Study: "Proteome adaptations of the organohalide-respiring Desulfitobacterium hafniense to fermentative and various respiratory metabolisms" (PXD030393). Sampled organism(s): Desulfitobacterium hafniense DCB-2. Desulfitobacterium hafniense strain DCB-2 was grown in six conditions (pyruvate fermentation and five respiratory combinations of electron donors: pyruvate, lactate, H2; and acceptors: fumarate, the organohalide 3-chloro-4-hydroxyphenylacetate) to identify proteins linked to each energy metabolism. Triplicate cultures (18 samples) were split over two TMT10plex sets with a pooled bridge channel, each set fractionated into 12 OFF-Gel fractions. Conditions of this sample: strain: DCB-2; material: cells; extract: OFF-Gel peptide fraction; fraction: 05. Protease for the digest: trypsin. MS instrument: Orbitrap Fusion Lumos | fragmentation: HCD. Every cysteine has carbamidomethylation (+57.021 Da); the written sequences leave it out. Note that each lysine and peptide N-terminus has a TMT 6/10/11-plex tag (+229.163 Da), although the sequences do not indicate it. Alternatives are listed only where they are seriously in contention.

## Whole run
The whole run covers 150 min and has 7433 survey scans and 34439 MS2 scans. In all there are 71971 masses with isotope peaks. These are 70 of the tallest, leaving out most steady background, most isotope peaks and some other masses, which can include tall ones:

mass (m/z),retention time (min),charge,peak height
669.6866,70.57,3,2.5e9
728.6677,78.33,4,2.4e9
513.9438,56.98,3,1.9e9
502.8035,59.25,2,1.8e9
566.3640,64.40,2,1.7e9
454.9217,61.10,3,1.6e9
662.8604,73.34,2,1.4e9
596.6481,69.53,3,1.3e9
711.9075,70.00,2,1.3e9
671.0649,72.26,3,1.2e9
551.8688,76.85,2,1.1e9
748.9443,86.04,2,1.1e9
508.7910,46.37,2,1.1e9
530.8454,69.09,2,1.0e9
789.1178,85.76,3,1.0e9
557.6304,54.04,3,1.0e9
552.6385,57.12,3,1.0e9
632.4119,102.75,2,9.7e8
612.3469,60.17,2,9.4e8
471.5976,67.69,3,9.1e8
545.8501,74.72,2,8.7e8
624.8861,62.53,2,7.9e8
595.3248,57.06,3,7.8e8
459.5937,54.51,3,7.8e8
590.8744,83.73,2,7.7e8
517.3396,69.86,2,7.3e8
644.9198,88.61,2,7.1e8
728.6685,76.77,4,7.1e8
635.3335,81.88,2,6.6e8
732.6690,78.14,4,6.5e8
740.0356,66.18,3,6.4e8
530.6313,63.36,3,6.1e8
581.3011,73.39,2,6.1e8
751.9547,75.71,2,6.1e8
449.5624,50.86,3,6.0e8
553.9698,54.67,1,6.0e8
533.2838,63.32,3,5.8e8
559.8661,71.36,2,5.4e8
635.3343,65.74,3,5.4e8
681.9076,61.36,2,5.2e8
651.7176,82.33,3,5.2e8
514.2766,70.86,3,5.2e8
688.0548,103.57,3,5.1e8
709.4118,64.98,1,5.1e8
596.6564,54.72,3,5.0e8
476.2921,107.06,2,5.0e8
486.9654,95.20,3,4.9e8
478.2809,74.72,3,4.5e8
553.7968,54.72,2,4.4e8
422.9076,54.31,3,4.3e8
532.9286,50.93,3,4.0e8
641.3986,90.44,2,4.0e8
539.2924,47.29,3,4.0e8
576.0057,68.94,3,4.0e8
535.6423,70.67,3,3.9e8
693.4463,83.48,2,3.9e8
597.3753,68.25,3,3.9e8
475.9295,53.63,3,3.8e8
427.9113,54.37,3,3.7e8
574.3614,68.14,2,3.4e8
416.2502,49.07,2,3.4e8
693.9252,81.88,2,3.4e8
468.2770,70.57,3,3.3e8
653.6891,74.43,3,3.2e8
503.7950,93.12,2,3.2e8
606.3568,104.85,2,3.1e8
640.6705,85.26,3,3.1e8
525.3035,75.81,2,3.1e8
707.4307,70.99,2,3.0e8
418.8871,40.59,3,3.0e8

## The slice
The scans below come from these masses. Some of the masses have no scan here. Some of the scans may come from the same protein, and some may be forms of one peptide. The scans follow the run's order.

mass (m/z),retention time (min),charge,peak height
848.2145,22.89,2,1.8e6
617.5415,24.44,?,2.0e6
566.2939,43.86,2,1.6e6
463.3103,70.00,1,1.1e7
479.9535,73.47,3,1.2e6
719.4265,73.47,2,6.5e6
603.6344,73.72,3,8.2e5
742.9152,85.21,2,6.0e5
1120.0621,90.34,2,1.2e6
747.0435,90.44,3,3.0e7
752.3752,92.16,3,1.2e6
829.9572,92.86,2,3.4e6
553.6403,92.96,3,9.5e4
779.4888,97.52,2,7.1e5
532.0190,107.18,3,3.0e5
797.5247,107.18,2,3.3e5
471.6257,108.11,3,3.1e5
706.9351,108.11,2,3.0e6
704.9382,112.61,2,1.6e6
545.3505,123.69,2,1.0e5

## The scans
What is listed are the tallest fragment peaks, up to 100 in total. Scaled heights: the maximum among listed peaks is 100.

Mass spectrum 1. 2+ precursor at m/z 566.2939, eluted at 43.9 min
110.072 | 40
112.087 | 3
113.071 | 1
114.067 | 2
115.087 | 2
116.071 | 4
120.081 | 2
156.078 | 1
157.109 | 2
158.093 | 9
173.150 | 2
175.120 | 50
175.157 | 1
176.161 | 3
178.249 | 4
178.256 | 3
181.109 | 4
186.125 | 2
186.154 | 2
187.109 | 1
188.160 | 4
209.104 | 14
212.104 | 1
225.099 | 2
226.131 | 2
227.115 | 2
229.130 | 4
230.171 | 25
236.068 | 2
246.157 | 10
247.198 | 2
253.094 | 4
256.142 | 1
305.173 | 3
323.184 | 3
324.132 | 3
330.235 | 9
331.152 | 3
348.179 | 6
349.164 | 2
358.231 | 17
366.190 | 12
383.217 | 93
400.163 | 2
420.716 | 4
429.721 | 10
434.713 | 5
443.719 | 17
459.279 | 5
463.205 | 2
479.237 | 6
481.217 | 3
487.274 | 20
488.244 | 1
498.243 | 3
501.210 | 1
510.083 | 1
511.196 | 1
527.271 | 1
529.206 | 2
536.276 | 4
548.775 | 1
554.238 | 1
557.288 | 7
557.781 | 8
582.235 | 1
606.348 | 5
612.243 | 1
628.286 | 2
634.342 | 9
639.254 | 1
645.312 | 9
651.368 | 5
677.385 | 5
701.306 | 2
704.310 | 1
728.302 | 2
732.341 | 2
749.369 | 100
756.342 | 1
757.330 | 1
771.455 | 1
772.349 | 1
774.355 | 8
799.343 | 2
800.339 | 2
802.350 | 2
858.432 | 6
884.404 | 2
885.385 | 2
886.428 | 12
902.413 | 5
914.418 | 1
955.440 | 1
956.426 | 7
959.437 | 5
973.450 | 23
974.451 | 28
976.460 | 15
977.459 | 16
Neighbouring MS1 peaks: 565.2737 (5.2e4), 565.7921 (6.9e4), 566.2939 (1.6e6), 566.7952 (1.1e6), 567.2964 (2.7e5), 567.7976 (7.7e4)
Best hit: QEFDHAR, confident
Source protein: PDZ domain-containing protein (Dhaf_3382, B8G2Q0)
Fragment matches:
| m/z | ion |
|---|---|
| 110.072 | immonium H |
| 112.087 | immonium R-NH3 |
| 120.081 | immonium F |
| 157.109 | y1-H2O |
| 158.093 | y1-NH3 |
| 175.120 | y1 |
| 181.109 | internal HA-CO |
| 209.104 | internal HA |
| 225.099 | internal DH-CO |
| 229.130 | y2-NH3 |
| 230.171 | tag ion |
| 246.157 | y2 |
| 253.094 | internal DH |
| 324.132 | internal DHA |
| 330.235 | a1 |
| 358.231 | b1 |
| 366.190 | y3-NH3 |
| 383.217 | y3 |
| 400.163 | internal FDH |
| 434.713 | b5-H2O^2 |
| 443.719 | b5^2 |
| 459.279 | a2 |
| 479.237 | b6^2 |
| 481.217 | y4-NH3 |
| 487.274 | b2 |
| 498.243 | y4 |
| 529.206 | internal EFDH |
| 557.288 | prec-H2O^2 |
| 557.781 | prec-NH3^2 |
| 606.348 | a3 |
| 628.286 | y5-NH3 |
| 634.342 | b3 |
| 645.312 | y5 |
| 732.341 | b4-NH3 |
| 749.369 | b4 |
| 756.342 | y6-H2O |
| 757.330 | y6-NH3 |
| 774.355 | y6 |
| 858.432 | a5 |
| 886.428 | b5 |

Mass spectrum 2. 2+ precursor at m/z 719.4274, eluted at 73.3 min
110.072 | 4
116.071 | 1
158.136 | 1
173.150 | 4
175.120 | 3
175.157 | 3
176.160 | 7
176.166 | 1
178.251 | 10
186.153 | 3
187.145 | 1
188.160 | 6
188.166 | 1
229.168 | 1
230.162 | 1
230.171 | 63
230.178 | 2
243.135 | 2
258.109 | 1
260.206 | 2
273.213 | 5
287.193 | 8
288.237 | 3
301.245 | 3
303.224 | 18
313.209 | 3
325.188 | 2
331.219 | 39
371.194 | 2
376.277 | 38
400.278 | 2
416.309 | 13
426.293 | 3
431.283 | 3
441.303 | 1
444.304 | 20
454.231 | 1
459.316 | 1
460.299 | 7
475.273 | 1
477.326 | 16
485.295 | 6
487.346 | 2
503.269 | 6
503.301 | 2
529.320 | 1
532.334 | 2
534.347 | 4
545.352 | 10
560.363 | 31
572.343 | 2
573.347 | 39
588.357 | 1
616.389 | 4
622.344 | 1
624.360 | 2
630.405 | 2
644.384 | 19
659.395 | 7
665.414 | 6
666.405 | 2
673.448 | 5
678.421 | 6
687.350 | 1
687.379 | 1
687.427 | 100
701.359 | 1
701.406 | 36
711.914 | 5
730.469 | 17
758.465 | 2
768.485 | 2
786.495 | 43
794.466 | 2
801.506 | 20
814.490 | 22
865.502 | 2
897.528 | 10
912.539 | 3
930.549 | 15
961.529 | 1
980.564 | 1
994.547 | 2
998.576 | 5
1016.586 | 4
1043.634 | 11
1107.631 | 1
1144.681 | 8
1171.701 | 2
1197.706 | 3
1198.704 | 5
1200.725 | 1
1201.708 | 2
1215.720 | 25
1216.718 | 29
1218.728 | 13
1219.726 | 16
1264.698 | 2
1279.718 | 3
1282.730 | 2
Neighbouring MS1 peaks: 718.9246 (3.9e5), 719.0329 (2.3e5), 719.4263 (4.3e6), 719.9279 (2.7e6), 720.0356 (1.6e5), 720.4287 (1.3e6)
Best hit: TIEAGIM[Oxidation]TK, confident
Source protein: Isocitrate dehydrogenase [NADP] (Dhaf_1523, B8FP50)
Fragment matches:
| m/z | ion |
|---|---|
| 230.171 | tag ion |
| 258.109 | internal EAG |
| 303.224 | a1 |
| 331.219 | b1 |
| 371.194 | internal IEAG |
| 376.277 | y1 |
| 416.309 | a2 |
| 426.293 | b2-H2O |
| 444.304 | b2 |
| 459.316 | y2-H2O |
| 460.299 | y2-NH3 |
| 477.326 | y2 |
| 545.352 | a3 |
| 560.363 | y3-CH4SO |
| 573.347 | b3 |
| 616.389 | a4 |
| 624.360 | y3 |
| 644.384 | b4 |
| 673.448 | y4-CH4SO |
| 687.427 | prec-CH4SO^2 |
| 701.406 | b5 |
| 730.469 | y5-CH4SO |
| 786.495 | a6 |
| 794.466 | y5 |
| 801.506 | y6-CH4SO |
| 814.490 | b6 |
| 865.502 | y6 |
| 897.528 | b7-CH4SO |
| 930.549 | y7-CH4SO |
| 961.529 | b7 |
| 994.547 | y7 |
| 998.576 | b8-CH4SO |
| 1043.634 | y8-CH4SO |
| 1107.631 | y8 |

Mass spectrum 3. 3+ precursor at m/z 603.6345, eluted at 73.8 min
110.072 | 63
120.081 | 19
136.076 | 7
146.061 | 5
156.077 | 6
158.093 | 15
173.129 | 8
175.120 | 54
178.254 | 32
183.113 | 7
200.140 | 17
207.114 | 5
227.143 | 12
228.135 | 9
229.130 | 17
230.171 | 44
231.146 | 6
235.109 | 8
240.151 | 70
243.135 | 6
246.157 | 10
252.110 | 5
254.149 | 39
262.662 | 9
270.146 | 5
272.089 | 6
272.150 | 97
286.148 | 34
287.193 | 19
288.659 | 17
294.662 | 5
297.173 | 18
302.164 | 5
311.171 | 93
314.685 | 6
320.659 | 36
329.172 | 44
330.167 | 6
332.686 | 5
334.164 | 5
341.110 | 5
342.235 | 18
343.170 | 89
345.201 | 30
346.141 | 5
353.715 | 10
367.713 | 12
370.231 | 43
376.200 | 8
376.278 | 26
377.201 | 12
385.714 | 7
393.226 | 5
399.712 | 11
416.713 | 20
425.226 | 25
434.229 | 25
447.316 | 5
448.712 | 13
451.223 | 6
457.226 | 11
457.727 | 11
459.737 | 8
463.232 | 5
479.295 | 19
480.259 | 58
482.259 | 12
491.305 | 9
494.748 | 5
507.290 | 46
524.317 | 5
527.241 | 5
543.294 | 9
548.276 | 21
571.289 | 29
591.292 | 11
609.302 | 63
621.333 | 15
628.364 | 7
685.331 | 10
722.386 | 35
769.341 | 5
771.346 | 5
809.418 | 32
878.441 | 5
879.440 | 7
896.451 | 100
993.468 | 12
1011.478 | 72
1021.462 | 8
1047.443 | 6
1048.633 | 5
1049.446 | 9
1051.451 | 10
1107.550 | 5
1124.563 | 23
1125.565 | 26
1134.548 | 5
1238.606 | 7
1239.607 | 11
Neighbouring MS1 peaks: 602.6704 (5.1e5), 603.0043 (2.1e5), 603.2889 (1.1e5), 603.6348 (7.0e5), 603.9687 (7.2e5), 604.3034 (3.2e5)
Best hit: GM[Oxidation]HNLDSSIESFAR, confident
Source protein: Isocitrate dehydrogenase [NADP] (Dhaf_1523, B8FP50)
Fragment matches:
| m/z | ion |
|---|---|
| 110.072 | immonium H |
| 120.081 | immonium F |
| 158.093 | y1-NH3 |
| 175.120 | y1 |
| 200.140 | internal NL-CO |
| 207.114 | internal SF-CO |
| 228.135 | internal NL |
| 229.130 | y2-NH3 |
| 230.171 | tag ion |
| 235.109 | internal SF |
| 243.135 | internal IE |
| 246.157 | y2 |
| 252.110 | internal HN |
| 286.148 | b3^2 |
| 287.193 | b1 |
| 330.167 | internal SIE |
| 334.164 | b4-H2O^2 |
| 343.170 | b4^2 |
| 370.231 | b2-CH4SO |
| 376.200 | y3-NH3 |
| 393.226 | y3 |
| 399.712 | b5^2 |
| 434.229 | b2 |
| 448.712 | b6-NH3^2 |
| 457.226 | b6^2 |
| 457.727 | b6^2 M+1 |
| 463.232 | y4-NH3 |
| 480.259 | y4 |
| 507.290 | b3-CH4SO |
| 543.294 | a3 |
| 571.289 | b3 |
| 591.292 | y5-H2O |
| 609.302 | y5 |
| 621.333 | b4-CH4SO |
| 685.331 | b4 |
| 722.386 | y6 |
| 809.418 | y7 |
| 878.441 | y8-H2O |
| 896.451 | y8 |
| 993.468 | y9-H2O |
| 1011.478 | y9 |
| 1124.563 | y10 |
| 1125.565 | y10 M+1 |
| 1238.606 | y11 |
| 1239.607 | y11 M+1 |

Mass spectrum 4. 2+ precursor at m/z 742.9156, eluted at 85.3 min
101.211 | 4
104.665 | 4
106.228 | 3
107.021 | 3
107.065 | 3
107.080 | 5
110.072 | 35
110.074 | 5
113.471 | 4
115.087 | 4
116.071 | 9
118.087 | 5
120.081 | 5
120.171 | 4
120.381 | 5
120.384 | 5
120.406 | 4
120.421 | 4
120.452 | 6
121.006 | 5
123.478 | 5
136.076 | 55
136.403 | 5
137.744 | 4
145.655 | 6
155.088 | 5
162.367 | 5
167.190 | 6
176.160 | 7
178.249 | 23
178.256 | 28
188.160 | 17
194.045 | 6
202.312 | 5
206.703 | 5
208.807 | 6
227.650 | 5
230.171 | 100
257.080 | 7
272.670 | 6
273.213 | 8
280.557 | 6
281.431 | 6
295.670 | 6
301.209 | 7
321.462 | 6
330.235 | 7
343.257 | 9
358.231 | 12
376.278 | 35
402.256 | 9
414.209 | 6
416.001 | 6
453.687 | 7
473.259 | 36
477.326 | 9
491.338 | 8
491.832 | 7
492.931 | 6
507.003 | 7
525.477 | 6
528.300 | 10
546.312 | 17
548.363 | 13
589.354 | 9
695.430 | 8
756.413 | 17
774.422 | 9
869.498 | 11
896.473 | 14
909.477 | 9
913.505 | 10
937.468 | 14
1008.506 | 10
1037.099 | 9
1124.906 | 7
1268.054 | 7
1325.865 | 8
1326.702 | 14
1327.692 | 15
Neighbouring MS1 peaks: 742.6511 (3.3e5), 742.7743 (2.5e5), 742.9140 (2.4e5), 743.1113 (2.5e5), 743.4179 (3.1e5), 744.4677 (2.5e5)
Best hit: QDVW[Dioxidation]FATK, fairly confident
Source protein: Isocitrate dehydrogenase [NADP] (Dhaf_1523, B8FP50)
Fragment matches:
| m/z | ion |
|---|---|
| 120.081 | immonium F |
| 230.171 | tag ion |
| 330.235 | a1 |
| 358.231 | b1 |
| 376.278 | y1 |
| 473.259 | b2 |
| 477.326 | y2 |
| 548.363 | y3 |
| 695.430 | y4 |
| 896.473 | y5-NH3 |
| 909.477 | a5 |
| 913.505 | y5 |
| 937.468 | b5 |
| 1008.506 | b6 |

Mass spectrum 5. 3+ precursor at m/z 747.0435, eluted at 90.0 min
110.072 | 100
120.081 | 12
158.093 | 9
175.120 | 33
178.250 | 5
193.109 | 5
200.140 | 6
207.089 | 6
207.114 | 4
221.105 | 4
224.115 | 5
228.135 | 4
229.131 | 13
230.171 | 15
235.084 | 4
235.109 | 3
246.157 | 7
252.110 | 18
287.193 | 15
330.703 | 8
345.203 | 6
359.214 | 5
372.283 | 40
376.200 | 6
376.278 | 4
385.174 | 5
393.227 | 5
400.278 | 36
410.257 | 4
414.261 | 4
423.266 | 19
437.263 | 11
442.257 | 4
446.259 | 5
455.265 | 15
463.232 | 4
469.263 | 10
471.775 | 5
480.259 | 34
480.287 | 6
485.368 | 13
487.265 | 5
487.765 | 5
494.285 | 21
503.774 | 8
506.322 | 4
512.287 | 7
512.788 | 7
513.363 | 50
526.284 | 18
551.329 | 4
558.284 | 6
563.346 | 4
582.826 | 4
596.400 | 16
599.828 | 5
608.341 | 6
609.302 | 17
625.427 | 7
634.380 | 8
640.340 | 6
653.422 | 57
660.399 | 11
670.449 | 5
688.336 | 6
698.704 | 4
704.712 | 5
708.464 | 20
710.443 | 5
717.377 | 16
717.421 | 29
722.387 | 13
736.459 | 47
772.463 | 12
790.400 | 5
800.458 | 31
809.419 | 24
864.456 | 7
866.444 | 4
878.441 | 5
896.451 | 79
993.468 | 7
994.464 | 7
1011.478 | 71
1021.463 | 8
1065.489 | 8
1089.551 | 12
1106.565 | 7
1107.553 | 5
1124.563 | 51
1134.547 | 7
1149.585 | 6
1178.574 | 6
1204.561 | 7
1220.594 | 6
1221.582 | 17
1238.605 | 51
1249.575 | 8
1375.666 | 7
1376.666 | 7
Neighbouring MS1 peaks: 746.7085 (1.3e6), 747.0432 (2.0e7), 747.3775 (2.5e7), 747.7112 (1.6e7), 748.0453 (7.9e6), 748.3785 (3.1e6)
Against scan 3, this peptide measures about 430.23 Da heavier. Shared peaks include that scan's y4, y5, y6, y7, y8, y9, y10 and y11. Shifted by that mass, divided by the ion's charge: scan 3's b2 to 864.456 (b6 here), b4^2 to 558.284 (b8^2 here).
Best hit: GILM[Oxidation]GM[Oxidation]HNLDSSIESFAR, confident
Source protein: Isocitrate dehydrogenase [NADP] (Dhaf_1523, B8FP50)
Fragment matches:
| m/z | ion |
|---|---|
| 110.072 | immonium H |
| 120.081 | immonium F |
| 158.093 | y1-NH3 |
| 175.120 | y1 |
| 200.140 | internal NL-CO |
| 207.114 | internal SF-CO |
| 224.115 | internal HN-CO |
| 228.135 | internal NL |
| 229.131 | y2-NH3 |
| 230.171 | tag ion |
| 235.109 | internal SF |
| 246.157 | y2 |
| 252.110 | internal HN |
| 287.193 | b1 |
| 372.283 | a2 |
| 376.200 | y3-NH3 |
| 393.227 | y3 |
| 400.278 | b2 |
| 463.232 | y4-NH3 |
| 480.259 | y4 |
| 485.368 | a3 |
| 513.363 | b3 |
| 558.284 | b8^2 |
| 596.400 | b4-CH4SO |
| 609.302 | y5 |
| 653.422 | b5-CH4SO |
| 660.399 | b4 |
| 688.336 | y12^2 |
| 717.421 | b5 |
| 722.387 | y6 |
| 800.458 | b6-CH4SO |
| 809.419 | y7 |
| 864.456 | b6 |
| 878.441 | y8-H2O |
| 896.451 | y8 |
| 993.468 | y9-H2O |
| 994.464 | y9-H2O M+1 |
| 1011.478 | y9 |
| 1124.563 | y10 |
| 1220.594 | y11-H2O |
| 1221.582 | y11-NH3 |
| 1238.605 | y11 |
| 1375.666 | y12 |
| 1376.666 | y12 M+1 |

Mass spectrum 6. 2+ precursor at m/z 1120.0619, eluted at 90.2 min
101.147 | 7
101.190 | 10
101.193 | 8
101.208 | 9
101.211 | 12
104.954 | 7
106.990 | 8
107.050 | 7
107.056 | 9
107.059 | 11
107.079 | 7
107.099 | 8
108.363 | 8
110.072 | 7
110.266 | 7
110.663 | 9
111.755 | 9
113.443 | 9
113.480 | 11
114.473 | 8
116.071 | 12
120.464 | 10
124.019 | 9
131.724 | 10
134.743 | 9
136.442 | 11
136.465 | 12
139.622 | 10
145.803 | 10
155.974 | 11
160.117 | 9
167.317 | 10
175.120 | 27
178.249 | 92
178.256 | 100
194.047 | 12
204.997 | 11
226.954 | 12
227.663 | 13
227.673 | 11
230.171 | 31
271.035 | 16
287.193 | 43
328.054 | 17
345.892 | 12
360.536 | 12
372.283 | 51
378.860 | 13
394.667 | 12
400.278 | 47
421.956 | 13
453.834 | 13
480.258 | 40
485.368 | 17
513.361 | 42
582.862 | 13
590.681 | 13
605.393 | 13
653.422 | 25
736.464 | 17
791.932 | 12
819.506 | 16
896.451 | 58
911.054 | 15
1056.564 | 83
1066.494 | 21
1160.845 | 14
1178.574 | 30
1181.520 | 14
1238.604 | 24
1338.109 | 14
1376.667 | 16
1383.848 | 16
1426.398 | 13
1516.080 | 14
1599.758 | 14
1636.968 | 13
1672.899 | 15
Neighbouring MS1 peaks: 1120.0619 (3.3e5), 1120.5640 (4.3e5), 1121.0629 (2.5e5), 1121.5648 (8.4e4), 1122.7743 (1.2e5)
The same neutral mass as scan 5, in a different charge state and at about the same time. The peaks in common include scan 5's b1, b2, b3, y1, y4, y8 and y11.
Best hit: GILM[Oxidation]GM[Oxidation]HNLDSSIESFAR, fairly confident
Source protein: Isocitrate dehydrogenase [NADP] (Dhaf_1523, B8FP50)
Fragment matches:
| m/z | ion |
|---|---|
| 110.072 | immonium H |
| 175.120 | y1 |
| 230.171 | tag ion |
| 287.193 | b1 |
| 372.283 | a2 |
| 400.278 | b2 |
| 480.258 | y4 |
| 485.368 | a3 |
| 513.361 | b3 |
| 653.422 | b5-CH4SO |
| 896.451 | y8 |
| 1238.604 | y11 |

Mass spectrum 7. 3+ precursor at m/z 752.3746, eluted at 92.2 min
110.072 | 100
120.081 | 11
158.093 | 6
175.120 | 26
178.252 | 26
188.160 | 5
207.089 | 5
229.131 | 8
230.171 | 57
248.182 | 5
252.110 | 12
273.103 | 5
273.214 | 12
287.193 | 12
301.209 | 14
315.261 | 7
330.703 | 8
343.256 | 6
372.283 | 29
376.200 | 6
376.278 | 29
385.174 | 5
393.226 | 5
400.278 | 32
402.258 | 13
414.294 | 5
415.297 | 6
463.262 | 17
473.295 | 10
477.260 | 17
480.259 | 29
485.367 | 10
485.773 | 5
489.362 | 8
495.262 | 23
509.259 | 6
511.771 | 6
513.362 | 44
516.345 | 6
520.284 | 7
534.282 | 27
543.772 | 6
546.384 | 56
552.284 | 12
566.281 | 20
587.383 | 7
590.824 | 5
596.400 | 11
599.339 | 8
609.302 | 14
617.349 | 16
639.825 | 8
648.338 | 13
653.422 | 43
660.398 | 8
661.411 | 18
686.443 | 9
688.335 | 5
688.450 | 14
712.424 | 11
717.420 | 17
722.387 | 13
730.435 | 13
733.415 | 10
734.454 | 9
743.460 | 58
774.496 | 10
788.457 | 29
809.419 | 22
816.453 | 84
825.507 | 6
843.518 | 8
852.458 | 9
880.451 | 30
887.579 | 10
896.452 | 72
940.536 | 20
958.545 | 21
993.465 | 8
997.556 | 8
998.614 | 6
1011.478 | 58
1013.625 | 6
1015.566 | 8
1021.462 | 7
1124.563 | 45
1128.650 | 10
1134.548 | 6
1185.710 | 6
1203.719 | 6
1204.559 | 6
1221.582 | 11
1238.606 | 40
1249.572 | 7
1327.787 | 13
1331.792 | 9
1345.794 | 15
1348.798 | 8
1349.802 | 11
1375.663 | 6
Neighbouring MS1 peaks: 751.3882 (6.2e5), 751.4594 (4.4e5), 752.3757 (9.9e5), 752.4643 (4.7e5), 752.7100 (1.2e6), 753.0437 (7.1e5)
Against scan 6, the neutral mass is about 15.99 Da heavier. The peaks in common include that scan's b1, b2, b3, y1, y4, y8 and y11.
Best hit: GILM[Oxidation]GM[Dioxidation]HNLDSSIESFAR, fairly confident
Source protein: Isocitrate dehydrogenase [NADP] (Dhaf_1523, B8FP50)
Fragment matches:
| m/z | ion |
|---|---|
| 110.072 | immonium H |
| 120.081 | immonium F |
| 158.093 | y1-NH3 |
| 175.120 | y1 |
| 229.131 | y2-NH3 |
| 230.171 | tag ion |
| 252.110 | internal HN |
| 287.193 | b1 |
| 372.283 | a2 |
| 376.200 | y3-NH3 |
| 393.226 | y3 |
| 400.278 | b2 |
| 480.259 | y4 |
| 485.367 | a3 |
| 509.259 | b7^2 |
| 513.362 | b3 |
| 566.281 | b8^2 |
| 596.400 | b4-CH4SO |
| 609.302 | y5 |
| 653.422 | b5-CH4SO |
| 660.398 | b4 |
| 688.335 | y12^2 |
| 717.420 | b5 |
| 722.387 | y6 |
| 809.419 | y7 |
| 816.453 | b6-CH4SO |
| 852.458 | a6 |
| 880.451 | b6 |
| 896.452 | y8 |
| 993.465 | y9-H2O |
| 1011.478 | y9 |
| 1124.563 | y10 |
| 1221.582 | y11-NH3 |
| 1238.606 | y11 |
| 1375.663 | y12 |

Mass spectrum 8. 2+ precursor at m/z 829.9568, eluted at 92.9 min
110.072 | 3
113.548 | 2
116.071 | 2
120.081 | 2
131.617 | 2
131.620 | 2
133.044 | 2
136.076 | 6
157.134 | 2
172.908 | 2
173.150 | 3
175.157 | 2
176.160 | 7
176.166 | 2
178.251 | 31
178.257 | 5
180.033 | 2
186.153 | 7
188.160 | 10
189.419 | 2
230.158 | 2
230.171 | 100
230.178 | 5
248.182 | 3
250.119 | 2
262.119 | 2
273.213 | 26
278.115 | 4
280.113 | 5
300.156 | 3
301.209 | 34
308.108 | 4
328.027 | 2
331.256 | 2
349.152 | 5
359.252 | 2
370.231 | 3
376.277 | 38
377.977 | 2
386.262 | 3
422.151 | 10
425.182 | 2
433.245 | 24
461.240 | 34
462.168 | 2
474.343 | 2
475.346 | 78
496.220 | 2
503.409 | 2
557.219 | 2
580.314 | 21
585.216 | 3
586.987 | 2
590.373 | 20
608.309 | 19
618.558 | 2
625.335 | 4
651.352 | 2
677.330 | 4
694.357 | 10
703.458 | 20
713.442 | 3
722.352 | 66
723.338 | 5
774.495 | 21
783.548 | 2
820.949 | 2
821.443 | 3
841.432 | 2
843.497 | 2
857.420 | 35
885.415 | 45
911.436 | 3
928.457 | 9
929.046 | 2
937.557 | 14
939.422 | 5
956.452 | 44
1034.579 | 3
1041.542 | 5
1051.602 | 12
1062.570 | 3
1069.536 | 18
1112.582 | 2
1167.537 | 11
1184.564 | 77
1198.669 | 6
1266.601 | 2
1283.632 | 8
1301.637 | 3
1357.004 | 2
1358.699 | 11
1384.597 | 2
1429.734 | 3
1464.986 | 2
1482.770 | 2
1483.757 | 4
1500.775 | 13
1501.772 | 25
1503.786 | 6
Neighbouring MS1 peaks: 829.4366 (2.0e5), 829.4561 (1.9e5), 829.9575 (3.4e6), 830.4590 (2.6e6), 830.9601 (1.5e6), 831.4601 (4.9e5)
Best hit: ACFNYALDVK, confident
Source protein: Isocitrate dehydrogenase [NADP] (Dhaf_1523, B8FP50)
Fragment matches:
| m/z | ion |
|---|---|
| 120.081 | immonium F |
| 133.044 | immonium C(cam) |
| 136.076 | immonium Y |
| 230.171 | tag ion |
| 250.119 | internal NY-CO |
| 262.119 | internal FN |
| 273.213 | a1 |
| 278.115 | internal NY |
| 280.113 | internal CF-CO |
| 300.156 | internal ALD |
| 301.209 | b1 |
| 308.108 | internal CF |
| 349.152 | internal NYA |
| 359.252 | y1-NH3 |
| 376.277 | y1 |
| 422.151 | internal CFN |
| 425.182 | internal FNY |
| 433.245 | a2 |
| 461.240 | b2 |
| 475.346 | y2 |
| 496.220 | internal FNYA |
| 580.314 | a3 |
| 585.216 | internal CFNY |
| 590.373 | y3 |
| 608.309 | b3 |
| 694.357 | a4 |
| 703.458 | y4 |
| 722.352 | b4 |
| 774.495 | y5 |
| 820.949 | prec-H2O^2 |
| 821.443 | prec-NH3^2 |
| 857.420 | a5 |
| 885.415 | b5 |
| 928.457 | a6 |
| 937.557 | y6 |
| 939.422 | b6-NH3 |
| 956.452 | b6 |
| 1034.579 | y7-NH3 |
| 1041.542 | a7 |
| 1051.602 | y7 |
| 1069.536 | b7 |
| 1167.537 | b8-NH3 |
| 1184.564 | b8 |
| 1198.669 | y8 |
| 1266.601 | b9-NH3 |
| 1283.632 | b9 |
| 1358.699 | y9 |

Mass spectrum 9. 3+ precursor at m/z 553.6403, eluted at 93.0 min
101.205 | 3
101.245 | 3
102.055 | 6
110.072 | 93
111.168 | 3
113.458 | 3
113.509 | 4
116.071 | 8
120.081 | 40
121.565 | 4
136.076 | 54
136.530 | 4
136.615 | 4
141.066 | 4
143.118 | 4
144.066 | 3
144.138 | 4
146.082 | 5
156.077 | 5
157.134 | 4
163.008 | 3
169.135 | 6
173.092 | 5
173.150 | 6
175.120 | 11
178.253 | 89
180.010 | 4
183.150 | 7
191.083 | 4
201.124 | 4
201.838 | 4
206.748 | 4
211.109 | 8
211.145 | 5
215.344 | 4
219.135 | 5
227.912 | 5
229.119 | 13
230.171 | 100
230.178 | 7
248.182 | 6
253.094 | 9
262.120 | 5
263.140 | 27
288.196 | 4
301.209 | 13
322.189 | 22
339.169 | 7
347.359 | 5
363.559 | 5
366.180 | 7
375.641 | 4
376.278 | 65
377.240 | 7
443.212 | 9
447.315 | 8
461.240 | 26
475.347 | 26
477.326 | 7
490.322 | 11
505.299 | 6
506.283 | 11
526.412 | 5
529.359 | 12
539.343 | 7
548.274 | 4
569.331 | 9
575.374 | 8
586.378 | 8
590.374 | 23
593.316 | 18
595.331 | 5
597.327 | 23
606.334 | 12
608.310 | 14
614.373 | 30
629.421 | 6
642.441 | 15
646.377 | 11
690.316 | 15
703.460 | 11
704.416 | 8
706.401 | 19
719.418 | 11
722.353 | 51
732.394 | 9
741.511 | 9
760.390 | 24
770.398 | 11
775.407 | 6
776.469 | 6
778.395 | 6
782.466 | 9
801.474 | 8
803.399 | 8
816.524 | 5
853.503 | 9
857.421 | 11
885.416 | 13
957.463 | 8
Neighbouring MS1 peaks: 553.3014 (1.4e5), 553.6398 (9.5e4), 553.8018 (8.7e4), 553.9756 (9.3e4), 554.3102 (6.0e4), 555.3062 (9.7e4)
The same neutral mass as scan 8, in a different charge state and at about the same time. Shared peaks include that scan's b2, b3, b4, b5, y1, y2, y3 and y4.
Best hit: ACFNYALDVK, confident
Source protein: Isocitrate dehydrogenase [NADP] (Dhaf_1523, B8FP50)
Fragment matches:
| m/z | ion |
|---|---|
| 120.081 | immonium F |
| 136.076 | immonium Y |
| 230.171 | tag ion |
| 301.209 | b1 |
| 376.278 | y1 |
| 461.240 | b2 |
| 475.347 | y2 |
| 590.374 | y3 |
| 608.310 | b3 |
| 703.460 | y4 |
| 722.353 | b4 |
| 857.421 | a5 |
| 885.416 | b5 |

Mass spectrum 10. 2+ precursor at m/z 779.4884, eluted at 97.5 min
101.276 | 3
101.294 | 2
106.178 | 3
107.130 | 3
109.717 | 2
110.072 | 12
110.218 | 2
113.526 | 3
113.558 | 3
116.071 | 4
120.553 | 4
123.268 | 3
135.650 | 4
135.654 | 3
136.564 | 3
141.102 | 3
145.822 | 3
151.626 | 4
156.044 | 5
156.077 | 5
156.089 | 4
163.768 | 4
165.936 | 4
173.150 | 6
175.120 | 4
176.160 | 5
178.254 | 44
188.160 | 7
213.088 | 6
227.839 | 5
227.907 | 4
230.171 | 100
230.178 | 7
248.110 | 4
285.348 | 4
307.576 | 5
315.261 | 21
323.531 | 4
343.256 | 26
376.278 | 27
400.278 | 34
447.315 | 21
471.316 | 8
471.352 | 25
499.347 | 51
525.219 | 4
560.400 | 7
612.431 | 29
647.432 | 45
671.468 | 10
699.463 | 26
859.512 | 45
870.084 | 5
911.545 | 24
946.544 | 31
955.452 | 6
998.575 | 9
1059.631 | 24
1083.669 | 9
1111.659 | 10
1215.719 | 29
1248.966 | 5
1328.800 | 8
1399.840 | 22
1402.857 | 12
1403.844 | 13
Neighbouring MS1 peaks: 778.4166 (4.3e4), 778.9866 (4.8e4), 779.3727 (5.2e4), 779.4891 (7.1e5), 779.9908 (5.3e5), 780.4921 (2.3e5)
Best hit: IGVLSPDSLAK, confident
Source protein: Sec-independent protein translocase protein TatC (tatC, B8G2N1)
Fragment matches:
| m/z | ion |
|---|---|
| 213.088 | internal PD |
| 230.171 | tag ion |
| 315.261 | a1 |
| 343.256 | b1 |
| 376.278 | y1 |
| 400.278 | b2 |
| 447.315 | y2 |
| 471.352 | a3 |
| 499.347 | b3 |
| 560.400 | y3 |
| 612.431 | b4 |
| 647.432 | y4 |
| 671.468 | a5 |
| 699.463 | b5 |
| 859.512 | y6 |
| 911.545 | b7 |
| 946.544 | y7 |
| 998.575 | b8 |
| 1059.631 | y8 |
| 1083.669 | a9 |
| 1111.659 | b9 |
| 1215.719 | y10 |

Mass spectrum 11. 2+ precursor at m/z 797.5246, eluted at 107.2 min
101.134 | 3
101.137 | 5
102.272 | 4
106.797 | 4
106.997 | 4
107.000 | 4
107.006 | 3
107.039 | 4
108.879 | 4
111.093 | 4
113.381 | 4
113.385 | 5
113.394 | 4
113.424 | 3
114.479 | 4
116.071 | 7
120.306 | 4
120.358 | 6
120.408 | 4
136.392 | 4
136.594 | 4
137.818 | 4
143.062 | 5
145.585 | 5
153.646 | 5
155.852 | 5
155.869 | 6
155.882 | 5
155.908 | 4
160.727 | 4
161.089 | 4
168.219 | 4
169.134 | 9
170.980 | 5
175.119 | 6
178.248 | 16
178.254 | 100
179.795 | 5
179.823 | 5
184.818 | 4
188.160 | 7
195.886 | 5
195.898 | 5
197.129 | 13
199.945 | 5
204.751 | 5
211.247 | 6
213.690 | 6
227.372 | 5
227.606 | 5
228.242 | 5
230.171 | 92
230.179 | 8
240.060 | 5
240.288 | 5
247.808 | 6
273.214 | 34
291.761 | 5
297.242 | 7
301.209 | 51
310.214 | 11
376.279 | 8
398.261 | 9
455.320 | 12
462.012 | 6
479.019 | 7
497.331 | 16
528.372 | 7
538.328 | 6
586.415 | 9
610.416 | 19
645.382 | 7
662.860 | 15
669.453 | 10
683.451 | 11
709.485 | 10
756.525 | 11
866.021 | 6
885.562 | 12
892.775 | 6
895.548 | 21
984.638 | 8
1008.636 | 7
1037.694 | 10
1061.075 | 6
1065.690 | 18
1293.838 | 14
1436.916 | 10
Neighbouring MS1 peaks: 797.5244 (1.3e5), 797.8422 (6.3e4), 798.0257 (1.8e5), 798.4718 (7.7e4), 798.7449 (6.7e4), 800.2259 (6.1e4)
Best hit: APVLVEGIKPL, confident
Source protein: Isocitrate dehydrogenase [NADP] (Dhaf_1523, B8FP50)
Fragment matches:
| m/z | ion |
|---|---|
| 230.171 | tag ion |
| 273.214 | a1 |
| 301.209 | b1 |
| 310.214 | internal PVL |
| 398.261 | b2 |
| 497.331 | b3 |
| 528.372 | internal GIK |
| 538.328 | internal PVLVE |
| 586.415 | y3 |
| 610.416 | b4 |
| 683.451 | b9^2 |
| 709.485 | b5 |
| 756.525 | y5 |
| 885.562 | y6 |
| 895.548 | b7 |
| 984.638 | y7 |
| 1008.636 | b8 |
| 1293.838 | y10 |

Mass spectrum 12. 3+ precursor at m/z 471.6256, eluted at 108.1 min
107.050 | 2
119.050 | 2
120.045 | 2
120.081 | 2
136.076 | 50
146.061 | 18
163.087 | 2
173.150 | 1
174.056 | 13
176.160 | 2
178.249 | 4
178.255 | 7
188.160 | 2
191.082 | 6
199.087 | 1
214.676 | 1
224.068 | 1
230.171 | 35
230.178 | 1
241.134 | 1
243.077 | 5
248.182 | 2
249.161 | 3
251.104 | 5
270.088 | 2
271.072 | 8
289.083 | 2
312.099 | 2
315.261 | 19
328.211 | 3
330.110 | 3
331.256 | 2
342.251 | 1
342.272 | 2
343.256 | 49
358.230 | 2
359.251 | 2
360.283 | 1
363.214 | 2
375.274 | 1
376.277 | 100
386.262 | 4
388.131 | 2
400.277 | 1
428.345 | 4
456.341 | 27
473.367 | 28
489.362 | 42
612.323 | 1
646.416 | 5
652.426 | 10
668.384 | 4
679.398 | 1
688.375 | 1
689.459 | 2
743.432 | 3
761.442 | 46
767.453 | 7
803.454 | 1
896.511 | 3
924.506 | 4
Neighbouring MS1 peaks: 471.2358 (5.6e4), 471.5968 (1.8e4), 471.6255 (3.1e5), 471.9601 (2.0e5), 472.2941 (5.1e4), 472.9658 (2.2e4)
Best hit: IIW[Trp->Kynurenin]DYIK, fairly confident
Source protein: Isocitrate dehydrogenase [NADP] (Dhaf_1523, B8FP50)
Fragment matches:
| m/z | ion |
|---|---|
| 136.076 | immonium Y |
| 230.171 | tag ion |
| 315.261 | a1 |
| 343.256 | b1 |
| 359.251 | y1-NH3 |
| 376.277 | y1 |
| 428.345 | a2 |
| 456.341 | b2 |
| 489.362 | y2 |
| 646.416 | b3 |
| 652.426 | y3 |
| 743.432 | b4-H2O |
| 761.442 | b4 |
| 767.453 | y4 |
| 896.511 | a5 |
| 924.506 | b5 |

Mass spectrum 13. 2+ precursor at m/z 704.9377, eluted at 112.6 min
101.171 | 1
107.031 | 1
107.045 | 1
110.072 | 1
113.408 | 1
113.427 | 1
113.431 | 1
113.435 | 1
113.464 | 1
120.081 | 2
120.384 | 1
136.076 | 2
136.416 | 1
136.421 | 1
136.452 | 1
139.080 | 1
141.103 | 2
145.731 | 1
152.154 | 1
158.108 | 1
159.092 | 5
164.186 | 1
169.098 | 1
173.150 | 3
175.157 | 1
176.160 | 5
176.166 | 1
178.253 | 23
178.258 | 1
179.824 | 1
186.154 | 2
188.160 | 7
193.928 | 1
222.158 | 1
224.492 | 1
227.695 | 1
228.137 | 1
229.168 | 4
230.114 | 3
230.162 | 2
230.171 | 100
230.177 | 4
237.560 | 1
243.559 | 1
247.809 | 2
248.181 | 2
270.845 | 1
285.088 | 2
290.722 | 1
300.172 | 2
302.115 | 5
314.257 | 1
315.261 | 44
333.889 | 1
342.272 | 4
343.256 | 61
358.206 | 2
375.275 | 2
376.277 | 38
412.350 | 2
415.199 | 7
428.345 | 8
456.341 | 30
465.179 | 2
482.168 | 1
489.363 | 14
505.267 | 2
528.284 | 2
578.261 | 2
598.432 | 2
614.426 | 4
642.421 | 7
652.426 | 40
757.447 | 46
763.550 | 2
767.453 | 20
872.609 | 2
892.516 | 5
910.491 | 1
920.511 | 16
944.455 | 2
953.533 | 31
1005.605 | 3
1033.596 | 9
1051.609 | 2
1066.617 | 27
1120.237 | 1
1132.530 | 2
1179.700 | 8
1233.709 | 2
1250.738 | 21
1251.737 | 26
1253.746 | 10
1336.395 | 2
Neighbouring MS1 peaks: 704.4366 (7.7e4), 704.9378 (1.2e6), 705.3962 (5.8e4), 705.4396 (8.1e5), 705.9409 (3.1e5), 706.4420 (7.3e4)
Compared with scan 12, the neutral mass is about 3.99 Da lighter. The peaks in common include that scan's b1, b2, y1, y2, y3 and y4. Shifted by that mass: scan 12's b3 to 642.421, b4 to 757.447, b5 to 920.511.
Best hit: IIWDYIK, confident
Source protein: Isocitrate dehydrogenase [NADP] (Dhaf_1523, B8FP50)
Fragment matches:
| m/z | ion |
|---|---|
| 136.076 | immonium Y |
| 159.092 | immonium W |
| 230.171 | tag ion |
| 300.172 | internal IW |
| 302.115 | internal WD |
| 315.261 | a1 |
| 343.256 | b1 |
| 376.277 | y1 |
| 415.199 | internal IWD |
| 428.345 | a2 |
| 456.341 | b2 |
| 465.179 | internal WDY |
| 489.363 | y2 |
| 578.261 | internal IWDY |
| 614.426 | a3 |
| 642.421 | b3 |
| 652.426 | y3 |
| 757.447 | b4 |
| 767.453 | y4 |
| 892.516 | a5 |
| 920.511 | b5 |
| 953.533 | y5 |
| 1005.605 | a6 |
| 1033.596 | b6 |
| 1066.617 | y6 |

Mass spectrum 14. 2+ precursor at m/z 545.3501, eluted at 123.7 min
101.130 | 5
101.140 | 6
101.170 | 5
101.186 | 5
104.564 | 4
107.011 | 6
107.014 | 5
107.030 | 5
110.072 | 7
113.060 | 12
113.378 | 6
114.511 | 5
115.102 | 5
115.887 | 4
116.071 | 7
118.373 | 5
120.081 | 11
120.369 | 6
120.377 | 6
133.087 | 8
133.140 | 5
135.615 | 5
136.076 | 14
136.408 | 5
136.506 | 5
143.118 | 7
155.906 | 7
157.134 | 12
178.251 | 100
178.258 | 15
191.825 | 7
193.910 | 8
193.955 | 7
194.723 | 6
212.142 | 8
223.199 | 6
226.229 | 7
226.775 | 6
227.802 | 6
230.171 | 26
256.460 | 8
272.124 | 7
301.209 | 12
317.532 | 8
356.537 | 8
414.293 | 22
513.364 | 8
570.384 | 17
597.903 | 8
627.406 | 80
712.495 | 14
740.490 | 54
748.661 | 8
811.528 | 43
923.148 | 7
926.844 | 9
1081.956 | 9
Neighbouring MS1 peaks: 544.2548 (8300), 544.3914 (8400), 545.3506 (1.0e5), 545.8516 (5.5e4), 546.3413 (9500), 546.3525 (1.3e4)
Best hit: AIVGGIAIF, confident
Source protein: Acetyl-coenzyme A carboxylase carboxyl transferase subunit alpha (accA, B8FTK8)
Fragment matches:
| m/z | ion |
|---|---|
| 120.081 | immonium F |
| 230.171 | tag ion |
| 301.209 | b1 |
| 414.293 | b2 |
| 513.364 | b3 |
| 570.384 | b4 |
| 627.406 | b5 |
| 712.495 | a6 |
| 740.490 | b6 |
| 811.528 | b7 |

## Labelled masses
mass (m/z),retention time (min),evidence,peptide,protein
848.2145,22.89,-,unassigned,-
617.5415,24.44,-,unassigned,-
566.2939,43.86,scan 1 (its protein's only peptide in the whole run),QEFDHAR,PDZ domain-containing protein (B8G2Q0) (rests on one peptide)
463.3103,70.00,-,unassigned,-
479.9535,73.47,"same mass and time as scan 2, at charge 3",TIEAGIM[Oxidation]TK,Isocitrate dehydrogenase [NADP] (B8FP50)
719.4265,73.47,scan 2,TIEAGIM[Oxidation]TK,Isocitrate dehydrogenase [NADP] (B8FP50)
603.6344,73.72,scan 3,GM[Oxidation]HNLDSSIESFAR,Isocitrate dehydrogenase [NADP] (B8FP50)
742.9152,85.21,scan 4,QDVW[Dioxidation]FATK,Isocitrate dehydrogenase [NADP] (B8FP50)
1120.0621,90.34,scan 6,GILM[Oxidation]GM[Oxidation]HNLDSSIESFAR,Isocitrate dehydrogenase [NADP] (B8FP50)
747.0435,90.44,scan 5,GILM[Oxidation]GM[Oxidation]HNLDSSIESFAR,Isocitrate dehydrogenase [NADP] (B8FP50)
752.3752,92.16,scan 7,GILM[Oxidation]GM[Dioxidation]HNLDSSIESFAR,Isocitrate dehydrogenase [NADP] (B8FP50)
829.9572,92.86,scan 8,ACFNYALDVK,Isocitrate dehydrogenase [NADP] (B8FP50)
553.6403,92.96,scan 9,ACFNYALDVK,Isocitrate dehydrogenase [NADP] (B8FP50)
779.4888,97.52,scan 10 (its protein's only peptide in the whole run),IGVLSPDSLAK,tatC (rests on one peptide)
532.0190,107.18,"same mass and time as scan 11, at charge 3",APVLVEGIKPL,Isocitrate dehydrogenase [NADP] (B8FP50)
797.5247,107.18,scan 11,APVLVEGIKPL,Isocitrate dehydrogenase [NADP] (B8FP50)
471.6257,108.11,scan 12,IIW[Trp->Kynurenin]DYIK,Isocitrate dehydrogenase [NADP] (B8FP50)
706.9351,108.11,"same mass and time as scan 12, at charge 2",IIW[Trp->Kynurenin]DYIK,Isocitrate dehydrogenase [NADP] (B8FP50)
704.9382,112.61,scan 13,IIWDYIK,Isocitrate dehydrogenase [NADP] (B8FP50)
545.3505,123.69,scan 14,AIVGGIAIF,accA

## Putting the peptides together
- Scans 2, 3, 4, 5, 6, 7, 8, 9, 11, 12 and 13: 7 peptides of Isocitrate dehydrogenase [NADP] (Dhaf_1523, B8FP50). These scans cover residues 21-27, 110-120, 175-210 and 363-371 of its 403 residues.